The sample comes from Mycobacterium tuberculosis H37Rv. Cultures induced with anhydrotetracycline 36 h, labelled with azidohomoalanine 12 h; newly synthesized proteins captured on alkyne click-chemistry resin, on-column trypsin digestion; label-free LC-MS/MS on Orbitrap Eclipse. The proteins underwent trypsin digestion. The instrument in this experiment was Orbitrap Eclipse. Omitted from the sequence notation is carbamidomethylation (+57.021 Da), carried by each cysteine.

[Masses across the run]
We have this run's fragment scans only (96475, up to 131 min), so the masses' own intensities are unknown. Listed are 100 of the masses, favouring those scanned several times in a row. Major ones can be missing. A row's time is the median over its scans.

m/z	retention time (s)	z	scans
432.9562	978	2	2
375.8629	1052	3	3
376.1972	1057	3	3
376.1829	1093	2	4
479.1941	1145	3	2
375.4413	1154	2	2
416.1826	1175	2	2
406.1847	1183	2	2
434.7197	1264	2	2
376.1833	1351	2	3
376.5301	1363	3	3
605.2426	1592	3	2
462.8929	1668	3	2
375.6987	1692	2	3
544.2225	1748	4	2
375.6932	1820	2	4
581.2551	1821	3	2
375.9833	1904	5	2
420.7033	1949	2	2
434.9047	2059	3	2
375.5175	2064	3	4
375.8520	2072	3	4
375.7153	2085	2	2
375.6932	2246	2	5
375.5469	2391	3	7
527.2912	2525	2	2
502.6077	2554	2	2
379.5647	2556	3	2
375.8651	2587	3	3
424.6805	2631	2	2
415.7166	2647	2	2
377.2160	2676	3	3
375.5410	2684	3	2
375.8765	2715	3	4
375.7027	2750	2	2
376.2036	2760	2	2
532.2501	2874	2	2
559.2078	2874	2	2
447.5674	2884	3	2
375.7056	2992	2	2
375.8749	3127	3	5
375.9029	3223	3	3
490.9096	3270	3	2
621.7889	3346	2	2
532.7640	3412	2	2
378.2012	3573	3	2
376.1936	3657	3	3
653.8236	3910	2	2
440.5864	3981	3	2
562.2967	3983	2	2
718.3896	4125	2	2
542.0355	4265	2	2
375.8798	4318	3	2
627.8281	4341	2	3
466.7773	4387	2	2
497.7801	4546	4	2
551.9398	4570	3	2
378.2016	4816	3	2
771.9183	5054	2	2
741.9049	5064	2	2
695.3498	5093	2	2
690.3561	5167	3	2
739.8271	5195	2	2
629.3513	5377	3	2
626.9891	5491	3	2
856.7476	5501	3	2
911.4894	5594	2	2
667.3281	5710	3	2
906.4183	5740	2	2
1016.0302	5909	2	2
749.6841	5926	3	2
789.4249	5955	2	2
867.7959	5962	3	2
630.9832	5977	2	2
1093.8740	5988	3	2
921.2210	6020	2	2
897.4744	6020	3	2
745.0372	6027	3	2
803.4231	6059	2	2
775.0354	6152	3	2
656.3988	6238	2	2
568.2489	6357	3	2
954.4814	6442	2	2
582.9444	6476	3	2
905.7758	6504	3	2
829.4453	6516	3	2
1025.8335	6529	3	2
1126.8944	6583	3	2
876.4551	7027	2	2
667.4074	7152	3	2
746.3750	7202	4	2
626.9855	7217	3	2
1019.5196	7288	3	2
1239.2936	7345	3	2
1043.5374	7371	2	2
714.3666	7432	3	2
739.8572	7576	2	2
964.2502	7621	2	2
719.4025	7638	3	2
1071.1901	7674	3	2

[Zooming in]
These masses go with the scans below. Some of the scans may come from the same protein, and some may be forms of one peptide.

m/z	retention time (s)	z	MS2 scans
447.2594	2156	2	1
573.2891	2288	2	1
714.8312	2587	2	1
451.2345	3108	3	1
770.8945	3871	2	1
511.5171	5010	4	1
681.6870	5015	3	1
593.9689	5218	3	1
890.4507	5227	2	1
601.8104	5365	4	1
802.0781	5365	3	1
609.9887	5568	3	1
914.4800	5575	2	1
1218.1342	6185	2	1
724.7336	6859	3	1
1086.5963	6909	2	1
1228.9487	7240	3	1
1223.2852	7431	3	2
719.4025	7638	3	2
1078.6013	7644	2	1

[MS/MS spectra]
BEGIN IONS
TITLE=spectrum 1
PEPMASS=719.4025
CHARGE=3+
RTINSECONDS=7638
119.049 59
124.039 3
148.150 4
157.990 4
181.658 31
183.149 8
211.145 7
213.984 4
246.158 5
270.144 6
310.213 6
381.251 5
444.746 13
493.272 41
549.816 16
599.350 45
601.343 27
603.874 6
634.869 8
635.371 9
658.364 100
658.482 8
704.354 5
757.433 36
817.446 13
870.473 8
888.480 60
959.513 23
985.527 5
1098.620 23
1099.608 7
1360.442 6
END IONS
Identified fragments:
| m/z | ion |
|---|---|
| 246.158 | y(2) +AR |
| 601.343 | y(6) |
| 658.364 | y(7) +G |
| 757.433 | y(8) +V |
| 444.746 | y(9)++ +M |
| 959.513 | y(10) +A |
| 634.869 | y(13)++ +PLV |
| 270.144 | b(3) +TPA |
| 704.354 | b(7) |
| 817.446 | b(8) +I |
| 888.480 | b(9) +A |
| 985.527 | b(10) +P |
| 1098.620 | b(11) +L |
| 870.473 | b(9)-H2O |
| 183.149 | internal PL-CO |
| 211.145 | internal PL |
| 310.213 | internal PLV |
| 381.251 | internal APLV |
| 635.371 | y(13)++ M+1 |
Leading candidate: TPAVTSFIAPLVAMVGGGQLAR
Reliability: 0.99

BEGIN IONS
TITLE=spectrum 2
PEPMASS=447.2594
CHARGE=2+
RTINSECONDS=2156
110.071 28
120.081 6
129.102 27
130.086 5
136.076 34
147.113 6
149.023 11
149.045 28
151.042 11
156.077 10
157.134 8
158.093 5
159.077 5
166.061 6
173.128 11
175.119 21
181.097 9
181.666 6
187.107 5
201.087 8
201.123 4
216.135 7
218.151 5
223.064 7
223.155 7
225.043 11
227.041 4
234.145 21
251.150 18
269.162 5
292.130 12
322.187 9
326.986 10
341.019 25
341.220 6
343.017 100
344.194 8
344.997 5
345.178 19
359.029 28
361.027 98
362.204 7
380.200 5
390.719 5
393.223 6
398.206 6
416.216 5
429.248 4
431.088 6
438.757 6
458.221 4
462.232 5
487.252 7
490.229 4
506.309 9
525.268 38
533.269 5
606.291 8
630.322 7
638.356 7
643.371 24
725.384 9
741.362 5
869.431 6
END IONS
Identified fragments:
| m/z | ion |
|---|---|
| 175.119 | y(1) +R |
| 393.223 | y(3) +FA |
| 506.309 | y(4) +L |
| 643.371 | y(5) +H |
| 322.187 | y(5)++ |
| 390.719 | y(6)++ +H |
| 251.150 | b(2) +LH |
| 158.093 | y(1)-NH3 |
| 223.155 | a(2) |
| 110.071 | H immonium |
| 120.081 | F immonium |
Leading candidate: LHHLFAR
Reliability: 0.99
Probably co-isolated: SKAEAESLYQSK (3+, m/z 447.56): y(1) 147.113, b(2) 216.135, y(2) 234.145, y(3) 362.204, b(4) 416.216, b(5) 487.252, y(4) 525.268, y(5) 638.356, y(6) 725.384

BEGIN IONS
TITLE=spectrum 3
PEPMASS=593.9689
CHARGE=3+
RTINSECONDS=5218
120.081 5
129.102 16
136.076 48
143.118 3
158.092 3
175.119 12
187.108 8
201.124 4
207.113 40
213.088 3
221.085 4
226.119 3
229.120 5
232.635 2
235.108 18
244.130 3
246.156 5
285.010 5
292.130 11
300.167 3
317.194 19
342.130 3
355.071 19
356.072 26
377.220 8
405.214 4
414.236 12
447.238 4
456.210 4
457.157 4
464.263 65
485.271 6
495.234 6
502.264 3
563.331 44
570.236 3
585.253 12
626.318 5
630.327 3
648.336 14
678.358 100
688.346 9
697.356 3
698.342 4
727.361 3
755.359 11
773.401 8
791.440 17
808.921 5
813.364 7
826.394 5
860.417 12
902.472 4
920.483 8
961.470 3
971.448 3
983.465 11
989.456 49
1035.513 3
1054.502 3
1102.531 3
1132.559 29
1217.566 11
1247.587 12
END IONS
Identified fragments:
| m/z | ion |
|---|---|
| 175.119 | y(1) +R |
| 246.156 | y(2) +A |
| 317.194 | y(3) +A |
| 464.263 | y(4) +F |
| 232.635 | y(4)++ |
| 563.331 | y(5) +V |
| 678.358 | y(6) +D |
| 791.440 | y(7) +I |
| 920.483 | y(8) +E |
| 1035.513 | y(9) +D |
| 1132.559 | y(10) +P |
| 1247.587 | y(11) +D |
| 688.346 | y(12)++ +K |
| 773.401 | y(14)++ +GI |
| 808.921 | y(15)++ +A |
| 235.108 | b(2) +YA |
| 292.130 | b(3) +G |
| 405.214 | b(4) +I |
| 648.336 | b(6) +KD |
| 860.417 | b(8) +PD |
| 989.456 | b(9) +E |
| 495.234 | b(9)++ |
| 1217.566 | b(11) +ID |
| 158.092 | y(1)-NH3 |
| 300.167 | y(3)-NH3 |
| 447.238 | y(4)-NH3 |
| 902.472 | y(8)-H2O |
| 630.327 | b(6)-H2O |
| 971.448 | b(9)-H2O |
| 207.113 | a(2) |
| 377.220 | a(4) |
| 961.470 | a(9) |
| 201.124 | internal ID-CO |
| 213.088 | internal DP |
| 229.120 | internal ID |
| 244.130 | internal KD |
| 342.130 | internal PDE |
| 414.236 | internal GIKD |
| 456.210 | internal KDPD |
| 457.157 | internal DPDE |
| 120.081 | F immonium |
| 136.076 | Y immonium |
Leading candidate: YAGIKDPDEIDVFAAR
Reliability: 0.99

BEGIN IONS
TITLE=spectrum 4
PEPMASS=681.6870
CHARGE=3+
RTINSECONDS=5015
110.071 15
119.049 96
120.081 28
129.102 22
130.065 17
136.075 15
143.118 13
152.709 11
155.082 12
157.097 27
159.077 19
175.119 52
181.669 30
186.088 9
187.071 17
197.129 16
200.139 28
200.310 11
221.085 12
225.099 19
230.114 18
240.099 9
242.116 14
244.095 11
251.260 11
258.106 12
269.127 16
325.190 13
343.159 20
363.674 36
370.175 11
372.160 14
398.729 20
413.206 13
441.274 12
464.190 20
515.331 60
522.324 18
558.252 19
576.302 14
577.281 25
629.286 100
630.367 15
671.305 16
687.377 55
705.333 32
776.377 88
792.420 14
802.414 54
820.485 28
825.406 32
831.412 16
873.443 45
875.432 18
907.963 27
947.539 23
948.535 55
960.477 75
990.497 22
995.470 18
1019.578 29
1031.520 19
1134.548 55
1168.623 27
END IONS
Identified fragments:
| m/z | ion |
|---|---|
| 175.119 | y(1) +R |
| 464.190 | y(3) +CE |
| 577.281 | y(4) +L |
| 705.333 | y(5) +Q |
| 776.377 | y(6) +A |
| 875.432 | y(7) +V |
| 325.190 | b(6)++ |
| 398.729 | b(7)++ +F |
| 1168.623 | b(11) |
| 802.414 | y(14)-H2O++ |
| 948.535 | b(9)-H2O |
| 576.302 | b(11)-NH3++ |
| 110.071 | H immonium |
| 120.081 | F immonium |
Leading candidate: KVGHINFLGSDVAQLCER
Reliability: 0.90
Probably co-isolated: SHFWAPVSTASADGDGIAVR (3+, m/z 682.00): b(2) 225.099, y(5) 515.331, b(5) 629.286, y(7) 687.377, b(7) 825.406, y(9) 873.443, y(10) 960.477, y(11) 1031.520

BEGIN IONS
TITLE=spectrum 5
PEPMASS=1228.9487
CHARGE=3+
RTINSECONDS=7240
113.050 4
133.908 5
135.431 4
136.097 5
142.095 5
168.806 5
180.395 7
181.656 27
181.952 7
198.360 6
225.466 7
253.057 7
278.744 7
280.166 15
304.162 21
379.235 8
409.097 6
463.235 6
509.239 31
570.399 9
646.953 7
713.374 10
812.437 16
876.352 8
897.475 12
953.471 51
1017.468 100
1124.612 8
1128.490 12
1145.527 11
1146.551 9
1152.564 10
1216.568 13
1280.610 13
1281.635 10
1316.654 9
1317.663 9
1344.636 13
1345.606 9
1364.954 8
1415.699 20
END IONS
Identified fragments:
| m/z | ion |
|---|---|
| 304.162 | y(2) +ER |
| 1017.468 | y(9) |
| 509.239 | y(9)++ |
| 1145.527 | y(10) +Q |
| 1216.568 | y(11) +A |
| 1344.636 | y(13) +GA |
| 1146.551 | b(11) |
| 1316.654 | b(13) +AV |
| 1415.699 | b(14) +V |
| 953.471 | y(9)-CH4SO |
| 1128.490 | y(10)-NH3 |
| 1152.564 | y(11)-CH4SO |
| 1317.663 | b(13) M+1 |
Leading candidate: AVLDYPLGDSDAVVPVTVMANVLGAAQPPAM[Oxidation]SVDER at M+1
Reliability: 0.55
Not ruled out: something else, 0.45

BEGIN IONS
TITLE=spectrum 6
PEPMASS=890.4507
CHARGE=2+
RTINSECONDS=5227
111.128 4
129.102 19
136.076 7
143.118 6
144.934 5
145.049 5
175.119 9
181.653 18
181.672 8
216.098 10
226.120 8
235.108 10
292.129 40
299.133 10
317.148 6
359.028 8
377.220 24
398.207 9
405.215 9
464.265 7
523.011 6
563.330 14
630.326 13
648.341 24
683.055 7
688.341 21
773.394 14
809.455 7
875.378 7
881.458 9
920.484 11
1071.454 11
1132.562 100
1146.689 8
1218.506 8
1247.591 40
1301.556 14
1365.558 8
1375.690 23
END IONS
The same neutral mass as scan 3, at another charge and at about the same time. The peaks in common include scan 3's y(1), y(4), y(5), y(8), y(10), y(11), y(12)++ and y(14)++.
Identified fragments:
| m/z | ion |
|---|---|
| 175.119 | y(1) +R |
| 464.265 | y(4) +FAA |
| 563.330 | y(5) +V |
| 920.484 | y(8) +EID |
| 1132.562 | y(10) +PD |
| 1247.591 | y(11) +D |
| 1375.690 | y(12) +K |
| 688.341 | y(12)++ |
| 773.394 | y(14)++ +GI |
| 235.108 | b(2) +YA |
| 292.129 | b(3) +G |
| 405.215 | b(4) +I |
| 648.341 | b(6) +KD |
| 630.326 | b(6)-H2O |
| 377.220 | a(4) |
| 136.076 | Y immonium |
Leading candidate: YAGIKDPDEIDVFAAR
Reliability: 0.99

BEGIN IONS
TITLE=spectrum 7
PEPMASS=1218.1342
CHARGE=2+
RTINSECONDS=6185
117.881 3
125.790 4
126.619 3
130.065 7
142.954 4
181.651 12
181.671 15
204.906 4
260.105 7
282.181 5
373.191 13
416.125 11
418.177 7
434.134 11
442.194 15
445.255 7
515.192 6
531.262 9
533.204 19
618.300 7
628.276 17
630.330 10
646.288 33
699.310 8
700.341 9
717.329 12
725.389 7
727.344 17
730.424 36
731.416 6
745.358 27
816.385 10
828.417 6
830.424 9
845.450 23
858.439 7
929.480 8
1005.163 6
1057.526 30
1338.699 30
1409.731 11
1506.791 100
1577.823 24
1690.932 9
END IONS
Identified fragments:
| m/z | ion |
|---|---|
| 445.255 | y(4) |
| 730.424 | y(7) +LAT |
| 845.450 | y(8) +D |
| 1057.526 | y(10) +PD |
| 1338.699 | y(13) +PAL |
| 1409.731 | y(14) +A |
| 1506.791 | y(15) +P |
| 1577.823 | y(16) +A |
| 1690.932 | y(17) +I |
| 434.134 | b(4) |
| 533.204 | b(5) +V |
| 646.288 | b(6) +L |
| 745.358 | b(7) +V |
| 858.439 | b(8) +I |
| 929.480 | b(9) +A |
| 828.417 | y(8)-NH3 |
| 416.125 | b(4)-H2O |
| 515.192 | b(5)-H2O |
| 628.276 | b(6)-H2O |
| 727.344 | b(7)-H2O |
| 260.105 | internal CV |
| 282.181 | internal IAP |
| 373.191 | internal CVL |
| 418.177 | internal GTCV |
Leading candidate: DGTCVLVIAPAPALPDDLATAAQR
Reliability: 0.99

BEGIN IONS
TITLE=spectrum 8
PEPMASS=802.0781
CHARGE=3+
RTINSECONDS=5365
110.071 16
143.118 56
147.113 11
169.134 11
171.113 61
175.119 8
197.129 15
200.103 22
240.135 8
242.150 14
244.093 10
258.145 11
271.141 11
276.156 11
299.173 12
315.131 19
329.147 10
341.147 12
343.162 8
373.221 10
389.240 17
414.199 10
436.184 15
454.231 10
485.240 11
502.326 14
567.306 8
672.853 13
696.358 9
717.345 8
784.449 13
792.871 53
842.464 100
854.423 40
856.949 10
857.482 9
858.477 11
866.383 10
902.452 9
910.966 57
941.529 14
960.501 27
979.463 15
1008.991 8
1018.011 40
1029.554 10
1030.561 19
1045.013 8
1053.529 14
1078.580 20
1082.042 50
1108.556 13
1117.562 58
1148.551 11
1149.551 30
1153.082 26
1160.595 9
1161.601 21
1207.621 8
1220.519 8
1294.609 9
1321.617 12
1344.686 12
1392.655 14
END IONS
Identified fragments:
| m/z | ion |
|---|---|
| 147.113 | y(1) +K |
| 276.156 | y(2) +E |
| 389.240 | y(3) +L |
| 502.326 | y(4) +L |
| 842.464 | y(7) +PNE |
| 941.529 | y(8) +V |
| 1078.580 | y(9) +H |
| 1344.686 | y(11) +HE |
| 672.853 | y(11)++ |
| 854.423 | y(14)++ +TFD |
| 910.966 | y(15)++ +L |
| 960.501 | y(16)++ +V |
| 1018.011 | y(17)++ +D |
| 1053.529 | y(18)++ +A |
| 1082.042 | y(19)++ +G |
| 1117.562 | y(20)++ +A |
| 1153.082 | y(21)++ +A |
| 171.113 | b(2) +VA |
| 242.150 | b(3) +A |
| 299.173 | b(4) +G |
| 485.240 | b(6) +AD |
| 258.145 | y(2)-H2O |
| 902.452 | y(15)-NH3++ |
| 1045.013 | y(18)-NH3++ |
| 1108.556 | y(20)-H2O++ |
| 143.118 | a(2) |
| 169.134 | internal VP-CO |
| 197.129 | internal VP |
| 200.103 | internal AAG |
| 244.093 | internal NE |
| 271.141 | internal AAGA |
| 315.131 | internal AGAD |
| 341.147 | internal PNE |
| 343.162 | internal GADV |
| 454.231 | internal PNEL |
| 696.358 | internal PNELLE |
| 110.071 | H immonium |
Leading candidate: VAAGADVLTFDHEHVPNELLEK
Reliability: 0.99

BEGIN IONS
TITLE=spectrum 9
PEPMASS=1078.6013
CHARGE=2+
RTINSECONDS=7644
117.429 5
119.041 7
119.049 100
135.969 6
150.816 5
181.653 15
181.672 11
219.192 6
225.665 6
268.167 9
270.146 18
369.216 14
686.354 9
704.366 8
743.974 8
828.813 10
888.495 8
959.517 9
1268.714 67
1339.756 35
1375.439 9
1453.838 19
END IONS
Same neutral mass as scan 1, at another charge and at about the same time. Shared peaks include that scan's b(3), b(7), b(9) and y(10).
Identified fragments:
| m/z | ion |
|---|---|
| 959.517 | y(10) |
| 1339.756 | y(14) |
| 270.146 | b(3) +TPA |
| 369.216 | b(4) +V |
| 704.366 | b(7) +TSF |
| 888.495 | b(9) +IA |
| 686.354 | b(7)-H2O |
| 268.167 | internal PAV |
Leading candidate: TPAVTSFIAPLVAMVGGGQLAR
Reliability: 0.90

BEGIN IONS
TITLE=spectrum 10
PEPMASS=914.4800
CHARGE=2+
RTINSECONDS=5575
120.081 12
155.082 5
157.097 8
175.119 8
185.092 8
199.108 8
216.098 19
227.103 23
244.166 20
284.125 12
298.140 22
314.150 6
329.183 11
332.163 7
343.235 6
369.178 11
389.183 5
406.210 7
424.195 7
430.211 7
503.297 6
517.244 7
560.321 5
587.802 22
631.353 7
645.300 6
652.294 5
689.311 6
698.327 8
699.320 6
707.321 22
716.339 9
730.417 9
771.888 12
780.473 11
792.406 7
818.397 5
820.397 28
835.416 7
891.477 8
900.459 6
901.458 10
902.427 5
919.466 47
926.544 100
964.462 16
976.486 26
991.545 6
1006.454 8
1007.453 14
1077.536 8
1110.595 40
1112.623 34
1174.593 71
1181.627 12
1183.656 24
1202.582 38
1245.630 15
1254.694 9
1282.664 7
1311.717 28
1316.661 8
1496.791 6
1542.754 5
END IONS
Identified fragments:
| m/z | ion |
|---|---|
| 175.119 | y(1) +R |
| 503.297 | y(4) +TVQ |
| 631.353 | y(5) +Q |
| 730.417 | y(6) +V |
| 926.544 | y(8) +PV |
| 1112.623 | y(9) +W |
| 1183.656 | y(10) +A |
| 1254.694 | y(11) +A |
| 1311.717 | y(12) +G |
| 1496.791 | y(14) +GQ |
| 185.092 | b(2) +SP |
| 332.163 | b(3) +F |
| 389.183 | b(4) +G |
| 517.244 | b(5) +Q |
| 645.300 | b(7) +GA |
| 716.339 | b(8) +A |
| 902.427 | b(9) +W |
| 314.150 | b(3)-H2O |
| 698.327 | b(8)-H2O |
| 699.320 | b(8)-NH3 |
| 157.097 | a(2) |
| 329.183 | internal VQT |
| 430.211 | internal PFGQ |
| 120.081 | F immonium |
Leading candidate: SPFGQGAAWPVVQTVQR
Reliability: 0.99
Probably co-isolated: THGAGPADLVGPEPEAAPLEQM[Oxidation]GLGWK (3+, m/z 915.45): b(5) 424.195, y(5) 560.321, b(9) 820.397, y(7) 835.416, b(10) 919.466, y(8) 964.462, b(11) 976.486, y(9) 1077.536, y(10) 1174.593, b(13) 1202.582, y(11) 1245.630, y(12) 1316.661

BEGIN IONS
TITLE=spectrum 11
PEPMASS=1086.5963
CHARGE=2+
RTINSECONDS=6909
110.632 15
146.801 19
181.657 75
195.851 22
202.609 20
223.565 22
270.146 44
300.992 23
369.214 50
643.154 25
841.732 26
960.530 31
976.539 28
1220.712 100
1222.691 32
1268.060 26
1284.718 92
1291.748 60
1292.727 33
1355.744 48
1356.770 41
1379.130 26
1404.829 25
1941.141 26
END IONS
Compared with scan 9, this peptide measures about 15.99 Da heavier. The peaks in common include that scan's b(3) and b(4). Shifted by that mass: that scan's y(14) to 1355.744.
Identified fragments:
| m/z | ion |
|---|---|
| 1284.718 | y(13) |
| 1355.744 | y(14) +A |
| 270.146 | b(3) +TPA |
| 369.214 | b(4) +V |
| 1220.712 | y(13)-CH4SO |
| 1291.748 | y(14)-CH4SO |
| 1404.829 | y(15)-CH4SO |
Leading candidate: TPAVTSFIAPLVAM[Oxidation]VGGGQLAR
Reliability: 0.60
Not ruled out: something else, 0.40

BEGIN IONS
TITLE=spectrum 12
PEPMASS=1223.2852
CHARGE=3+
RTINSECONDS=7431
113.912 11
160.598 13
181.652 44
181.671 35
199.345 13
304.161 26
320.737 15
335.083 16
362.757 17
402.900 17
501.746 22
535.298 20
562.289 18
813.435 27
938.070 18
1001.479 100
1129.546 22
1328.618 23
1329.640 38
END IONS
Identified fragments:
| m/z | ion |
|---|---|
| 304.161 | y(2) +ER |
| 1001.479 | y(9) |
| 1129.546 | y(10) +Q |
| 1328.618 | y(13) +GAA |
| 562.289 | b(5) |
Leading candidate: AVLDYPLGDSDAVVPVTVMANVLGAAQPPAMSVDER
Reliability: 0.60
Not ruled out: something else, 0.40

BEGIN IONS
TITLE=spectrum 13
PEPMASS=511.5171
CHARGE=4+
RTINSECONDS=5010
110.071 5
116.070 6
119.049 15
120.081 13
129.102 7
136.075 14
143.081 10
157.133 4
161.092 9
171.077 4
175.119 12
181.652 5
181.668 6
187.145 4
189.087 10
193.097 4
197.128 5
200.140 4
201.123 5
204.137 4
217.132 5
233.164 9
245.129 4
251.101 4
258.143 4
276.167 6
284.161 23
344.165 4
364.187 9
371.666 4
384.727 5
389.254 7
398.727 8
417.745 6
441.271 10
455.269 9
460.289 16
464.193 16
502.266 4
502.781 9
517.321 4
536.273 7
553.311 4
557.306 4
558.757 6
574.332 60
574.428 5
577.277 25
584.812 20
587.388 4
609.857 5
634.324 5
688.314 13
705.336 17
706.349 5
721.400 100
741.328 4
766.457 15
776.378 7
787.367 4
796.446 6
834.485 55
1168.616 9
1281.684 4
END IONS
Same neutral mass as scan 4, in a different charge state and at about the same time. Shared peaks include scan 4's b(7)++, b(11), y(1), y(3), y(4), y(5) and y(6).
Identified fragments:
| m/z | ion |
|---|---|
| 175.119 | y(1) +R |
| 464.193 | y(3) +CE |
| 577.277 | y(4) +L |
| 705.336 | y(5) +Q |
| 776.378 | y(6) +A |
| 217.132 | b(6)+++ |
| 796.446 | b(7) +F |
| 398.727 | b(7)++ |
| 455.269 | b(8)++ +L |
| 1168.616 | b(11) +GSD |
| 584.812 | b(11)++ |
| 688.314 | y(5)-NH3 |
| 344.165 | y(5)-H2O++ |
| 558.757 | y(10)-H2O++ |
| 517.321 | b(5)-H2O |
| 258.143 | internal LGS |
| 110.071 | H immonium |
| 120.081 | F immonium |
Leading candidate: KVGHINFLGSDVAQLCER
Reliability: 0.99
Probably co-isolated: STLFNALTR (2+, m/z 511.79): b(2) 189.087, y(2) 276.167, y(3) 389.254, y(4) 460.289, y(5) 574.332, b(6) 634.324, y(6) 721.400, y(7) 834.485

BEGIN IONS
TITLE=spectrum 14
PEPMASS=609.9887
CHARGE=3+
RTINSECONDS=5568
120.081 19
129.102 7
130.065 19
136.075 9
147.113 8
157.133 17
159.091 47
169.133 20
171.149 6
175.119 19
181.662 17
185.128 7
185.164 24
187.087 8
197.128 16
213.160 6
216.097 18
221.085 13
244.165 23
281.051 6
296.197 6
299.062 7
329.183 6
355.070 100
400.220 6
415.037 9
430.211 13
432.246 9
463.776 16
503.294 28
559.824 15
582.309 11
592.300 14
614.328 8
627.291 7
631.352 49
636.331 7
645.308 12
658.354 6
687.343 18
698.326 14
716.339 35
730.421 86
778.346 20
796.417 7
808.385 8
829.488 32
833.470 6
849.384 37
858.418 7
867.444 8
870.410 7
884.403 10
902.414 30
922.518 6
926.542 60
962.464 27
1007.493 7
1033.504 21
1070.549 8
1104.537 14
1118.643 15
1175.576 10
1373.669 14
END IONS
The same neutral mass as scan 10, in a different charge state and at about the same time. Shared peaks include that scan's b(8), b(9), y(1), y(4), y(5), y(6) and y(8).
Identified fragments:
| m/z | ion |
|---|---|
| 175.119 | y(1) +R |
| 503.294 | y(4) +TVQ |
| 631.352 | y(5) +Q |
| 730.421 | y(6) +V |
| 829.488 | y(7) +V |
| 926.542 | y(8) +P |
| 463.776 | y(8)++ |
| 716.339 | b(8) |
| 902.414 | b(9) +W |
| 614.328 | y(5)-NH3 |
| 627.291 | b(7)-H2O |
| 698.326 | b(8)-H2O |
| 884.403 | b(9)-H2O |
| 169.133 | internal PV-CO |
| 197.128 | internal PV |
| 296.197 | internal PVV |
| 329.183 | internal VQT |
| 430.211 | internal PFGQ |
| 120.081 | F immonium |
| 159.091 | W immonium |
Leading candidate: SPFGQGAAWPVVQTVQR
Reliability: 0.99

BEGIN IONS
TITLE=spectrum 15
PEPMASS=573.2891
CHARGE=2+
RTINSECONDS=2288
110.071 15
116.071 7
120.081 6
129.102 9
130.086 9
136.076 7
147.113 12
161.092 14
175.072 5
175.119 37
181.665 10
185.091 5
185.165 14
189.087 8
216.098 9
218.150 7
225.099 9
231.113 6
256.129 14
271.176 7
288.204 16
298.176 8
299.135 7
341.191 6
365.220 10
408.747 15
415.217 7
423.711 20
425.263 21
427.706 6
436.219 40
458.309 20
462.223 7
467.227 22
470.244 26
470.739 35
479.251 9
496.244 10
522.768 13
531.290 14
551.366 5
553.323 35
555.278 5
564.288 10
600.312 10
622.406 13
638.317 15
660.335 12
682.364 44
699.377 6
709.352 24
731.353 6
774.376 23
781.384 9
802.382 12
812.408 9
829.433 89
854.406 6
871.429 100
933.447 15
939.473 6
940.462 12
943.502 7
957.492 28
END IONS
Identified fragments:
| m/z | ion |
|---|---|
| 175.119 | y(1) +R |
| 288.204 | y(2) +L |
| 425.263 | y(3) +H |
| 553.323 | y(4) +Q |
| 682.364 | y(5) +E |
| 829.433 | y(6) +F |
| 415.217 | y(6)++ |
| 957.492 | y(7) +Q |
| 479.251 | y(7)++ |
| 522.768 | y(8)++ +S |
| 189.087 | b(2) +TS |
| 271.176 | y(2)-NH3 |
| 812.408 | y(6)-NH3 |
| 940.462 | y(7)-NH3 |
| 470.244 | y(7)-H2O++ |
| 470.739 | y(7)-NH3++ |
| 299.135 | b(3)-H2O |
| 161.092 | a(2) |
| 564.288 | p-H2O++ |
| 216.098 | internal SQ |
| 110.071 | H immonium |
| 120.081 | F immonium |
Leading candidate: TSQFEQHLR
Reliability: 0.99

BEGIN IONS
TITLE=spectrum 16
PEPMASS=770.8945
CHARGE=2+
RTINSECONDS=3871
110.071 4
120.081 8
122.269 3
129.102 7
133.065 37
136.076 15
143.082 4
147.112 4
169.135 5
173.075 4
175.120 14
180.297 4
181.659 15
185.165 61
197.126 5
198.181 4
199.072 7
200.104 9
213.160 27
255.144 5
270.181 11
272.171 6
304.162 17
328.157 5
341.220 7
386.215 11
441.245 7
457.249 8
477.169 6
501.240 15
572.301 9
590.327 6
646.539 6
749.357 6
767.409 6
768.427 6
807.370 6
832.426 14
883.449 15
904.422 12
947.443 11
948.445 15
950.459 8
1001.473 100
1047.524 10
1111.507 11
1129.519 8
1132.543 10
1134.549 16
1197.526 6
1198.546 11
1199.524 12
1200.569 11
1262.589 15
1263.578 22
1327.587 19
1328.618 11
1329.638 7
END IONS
Identified fragments:
| m/z | ion |
|---|---|
| 175.120 | y(1) +R |
| 304.162 | y(2) +E |
| 807.370 | y(7) |
| 904.422 | y(8) +P |
| 1001.473 | y(9) +P |
| 501.240 | y(9)++ |
| 1200.569 | y(11) +AQ |
| 1328.618 | y(13) +GA |
| 213.160 | b(2) +VL |
| 270.181 | b(3) +G |
| 341.220 | b(4) +A |
| 185.165 | a(2) |
| 143.082 | internal AA |
| 200.104 | internal AQ |
Leading candidate: VLGAAQPPAMSVDER
Reliability: 0.99

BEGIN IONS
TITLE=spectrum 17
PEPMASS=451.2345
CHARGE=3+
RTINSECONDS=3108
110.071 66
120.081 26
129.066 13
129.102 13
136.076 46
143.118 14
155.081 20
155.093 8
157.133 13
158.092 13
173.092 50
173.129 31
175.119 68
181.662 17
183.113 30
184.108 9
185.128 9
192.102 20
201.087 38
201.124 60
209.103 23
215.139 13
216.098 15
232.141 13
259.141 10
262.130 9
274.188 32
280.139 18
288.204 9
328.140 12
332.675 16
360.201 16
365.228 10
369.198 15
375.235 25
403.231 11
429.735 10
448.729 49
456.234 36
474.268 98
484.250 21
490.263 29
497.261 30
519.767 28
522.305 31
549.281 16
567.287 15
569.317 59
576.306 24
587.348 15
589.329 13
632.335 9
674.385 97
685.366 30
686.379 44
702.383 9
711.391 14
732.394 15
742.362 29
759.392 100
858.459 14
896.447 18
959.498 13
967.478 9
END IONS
Identified fragments:
| m/z | ion |
|---|---|
| 175.119 | y(1) +R |
| 232.141 | y(2) +G |
| 369.198 | y(3) +H |
| 456.234 | y(4) +S |
| 569.317 | y(5) +L |
| 759.392 | y(6) +W[Trp->Kynurenin] |
| 967.478 | y(8) +AH |
| 484.250 | y(8)++ |
| 519.767 | y(9)++ +A |
| 576.306 | y(10)++ +L |
| 201.087 | b(2) +AE |
| 896.447 | b(8) |
| 448.729 | b(8)++ |
| 158.092 | y(1)-NH3 |
| 742.362 | y(6)-NH3 |
| 173.092 | a(2) |
| 280.139 | internal AAH |
| 110.071 | H immonium |
Leading candidate: AELAAHW[Trp->Kynurenin]LSHGR
Reliability: 0.90

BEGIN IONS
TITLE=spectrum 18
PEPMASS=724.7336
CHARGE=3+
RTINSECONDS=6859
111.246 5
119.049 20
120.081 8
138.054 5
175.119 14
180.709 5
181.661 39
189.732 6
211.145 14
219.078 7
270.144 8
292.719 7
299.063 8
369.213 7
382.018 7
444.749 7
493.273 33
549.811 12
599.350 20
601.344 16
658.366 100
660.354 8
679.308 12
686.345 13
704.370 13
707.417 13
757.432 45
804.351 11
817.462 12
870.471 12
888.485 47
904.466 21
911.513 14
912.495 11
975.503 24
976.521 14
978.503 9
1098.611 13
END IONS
Against scan 9, this peptide measures about 15.99 Da heavier. Shared peaks include scan 9's b(3), b(4) and b(9). Moved by the same mass: that scan's y(10) to 975.503.
Identified fragments:
| m/z | ion |
|---|---|
| 175.119 | y(1) +R |
| 601.344 | y(6) |
| 658.366 | y(7) +G |
| 757.432 | y(8) +V |
| 904.466 | y(9) +M[Oxidation] |
| 975.503 | y(10) +A |
| 270.144 | b(3) +TPA |
| 369.213 | b(4) +V |
| 888.485 | b(9) |
| 1098.611 | b(11) +PL |
| 686.345 | b(7)-H2O |
| 870.471 | b(9)-H2O |
| 211.145 | internal PL |
| 219.078 | internal AM[Oxidation] |
| 120.081 | F immonium |
Leading candidate: TPAVTSFIAPLVAM[Oxidation]VGGGQLAR
Reliability: 0.99

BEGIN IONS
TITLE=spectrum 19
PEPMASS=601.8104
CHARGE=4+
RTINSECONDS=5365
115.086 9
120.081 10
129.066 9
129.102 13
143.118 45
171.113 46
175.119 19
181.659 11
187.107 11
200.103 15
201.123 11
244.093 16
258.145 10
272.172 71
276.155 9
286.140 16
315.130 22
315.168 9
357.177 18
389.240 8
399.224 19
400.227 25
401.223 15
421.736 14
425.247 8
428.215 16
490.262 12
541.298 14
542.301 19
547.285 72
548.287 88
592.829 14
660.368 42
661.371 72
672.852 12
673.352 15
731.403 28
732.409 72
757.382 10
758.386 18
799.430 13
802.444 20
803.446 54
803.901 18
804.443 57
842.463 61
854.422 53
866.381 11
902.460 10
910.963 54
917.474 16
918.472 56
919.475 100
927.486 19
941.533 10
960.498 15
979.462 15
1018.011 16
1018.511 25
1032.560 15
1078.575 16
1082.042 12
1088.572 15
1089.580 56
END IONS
Same neutral mass as scan 8, in a different charge state and at about the same time. Recurring here: that scan's y(7), y(8), y(11)++, y(14)++, y(15)++, y(16)++, y(17)++ and y(19)++.
Identified fragments:
| m/z | ion |
|---|---|
| 276.155 | y(2) +EK |
| 389.240 | y(3) +L |
| 842.463 | y(7) |
| 421.736 | y(7)++ |
| 941.533 | y(8) +V |
| 672.852 | y(11)++ +HEH |
| 803.901 | y(13)++ +FD |
| 854.422 | y(14)++ +T |
| 910.963 | y(15)++ +L |
| 960.498 | y(16)++ +V |
| 1018.011 | y(17)++ +D |
| 1082.042 | y(19)++ +GA |
| 171.113 | b(2) +VA |
| 129.102 | y(1)-H2O |
| 258.145 | y(2)-H2O |
| 927.486 | b(10)-H2O |
| 143.118 | a(2) |
| 200.103 | internal AAG |
| 244.093 | internal GAD |
| 286.140 | internal ADV |
| 315.130 | internal AGAD |
| 357.177 | internal NEL |
| 120.081 | F immonium |
| 673.352 | y(11)++ M+1 |
| 1018.511 | y(17)++ M+1 |
Leading candidate: VAAGADVLTFDHEHVPNELLEK
Reliability: 0.99
Probably co-isolated: LGLDAALGSIDR (2+, m/z 600.83): y(1) 175.119, b(4) 399.224, y(4) 490.262, b(6) 541.298, y(5) 547.285, y(6) 660.368, y(7) 731.403, y(8) 802.444, y(9) 917.474

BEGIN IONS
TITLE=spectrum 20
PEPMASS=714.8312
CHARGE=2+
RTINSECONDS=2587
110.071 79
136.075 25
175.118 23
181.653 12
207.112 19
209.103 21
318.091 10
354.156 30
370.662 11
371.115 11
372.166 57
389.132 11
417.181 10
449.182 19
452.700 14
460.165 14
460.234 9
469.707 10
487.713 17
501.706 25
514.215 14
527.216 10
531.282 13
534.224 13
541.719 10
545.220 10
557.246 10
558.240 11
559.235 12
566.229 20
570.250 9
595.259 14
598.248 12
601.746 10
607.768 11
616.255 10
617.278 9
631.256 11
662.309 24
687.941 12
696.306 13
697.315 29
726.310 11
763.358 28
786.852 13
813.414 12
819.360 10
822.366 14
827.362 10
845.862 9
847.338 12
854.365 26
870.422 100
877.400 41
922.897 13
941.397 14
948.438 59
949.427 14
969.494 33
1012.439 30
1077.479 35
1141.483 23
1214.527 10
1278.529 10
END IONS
Identified fragments:
| m/z | ion |
|---|---|
| 175.118 | y(1) +R |
| 617.278 | y(6) |
| 870.422 | y(9) +GVP |
| 969.494 | y(10) +V |
| 389.132 | b(4) |
| 460.165 | b(5) +A |
| 559.235 | b(6) +V |
| 616.255 | b(7) +G |
| 371.115 | b(4)-H2O |
| 598.248 | b(7)-H2O |
| 697.315 | b(8)-H2O |
| 318.091 | internal SDD |
Leading candidate: ASDDAVGVPPACGGR
Reliability: 0.90
Probably co-isolated: AYHAM[Oxidation]SSTHEANTMAM[Oxidation]MAR (3+, m/z 714.97): b(3) 372.166, y(6) 726.310, y(8) 941.397, y(9) 1012.439, y(10) 1141.483, y(11) 1278.529

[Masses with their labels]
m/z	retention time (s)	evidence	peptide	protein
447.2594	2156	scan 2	LHHLFAR	purK
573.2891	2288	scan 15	TSQFEQHLR	purK
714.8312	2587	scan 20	ASDDAVGVPPACGGR	purK
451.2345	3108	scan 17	AELAAHW[Trp->Kynurenin]LSHGR	purK
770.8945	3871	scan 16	VLGAAQPPAMSVDER	purK
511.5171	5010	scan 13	KVGHINFLGSDVAQLCER	purK
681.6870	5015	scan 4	KVGHINFLGSDVAQLCER	purK
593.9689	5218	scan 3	YAGIKDPDEIDVFAAR	purK
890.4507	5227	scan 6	YAGIKDPDEIDVFAAR	purK
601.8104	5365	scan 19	VAAGADVLTFDHEHVPNELLEK	purK
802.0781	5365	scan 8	VAAGADVLTFDHEHVPNELLEK	purK
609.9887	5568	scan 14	SPFGQGAAWPVVQTVQR	purK
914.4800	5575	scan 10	SPFGQGAAWPVVQTVQR	purK
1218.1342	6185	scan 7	DGTCVLVIAPAPALPDDLATAAQR	purK
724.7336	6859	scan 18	TPAVTSFIAPLVAM[Oxidation]VGGGQLAR	purK
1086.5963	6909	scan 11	TPAVTSFIAPLVAM[Oxidation]VGGGQLAR (uncertain)	purK, if the peptide is right
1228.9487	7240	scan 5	AVLDYPLGDSDAVVPVTVMANVLGAAQPPAM[Oxidation]SVDER at M+1 (uncertain)	purK, if the peptide is right
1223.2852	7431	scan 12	AVLDYPLGDSDAVVPVTVMANVLGAAQPPAMSVDER (uncertain)	purK, if the peptide is right
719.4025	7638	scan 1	TPAVTSFIAPLVAMVGGGQLAR	purK
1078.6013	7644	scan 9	TPAVTSFIAPLVAMVGGGQLAR	purK

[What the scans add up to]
- Scans 1, 2, 3, 4, 6, 7, 8, 9, 10, 13, 14, 15, 16, 17, 18, 19 and 20: 11 peptides of N5-carboxyaminoimidazole ribonucleotide synthase (purK, P9WHL9). These scans cover residues 9-30, 75-96, 134-149, 210-250, 299-307, 329-350, 368-397 and 407-421 of its 429 residues. Scans 5, 11 and 12 may belong here too.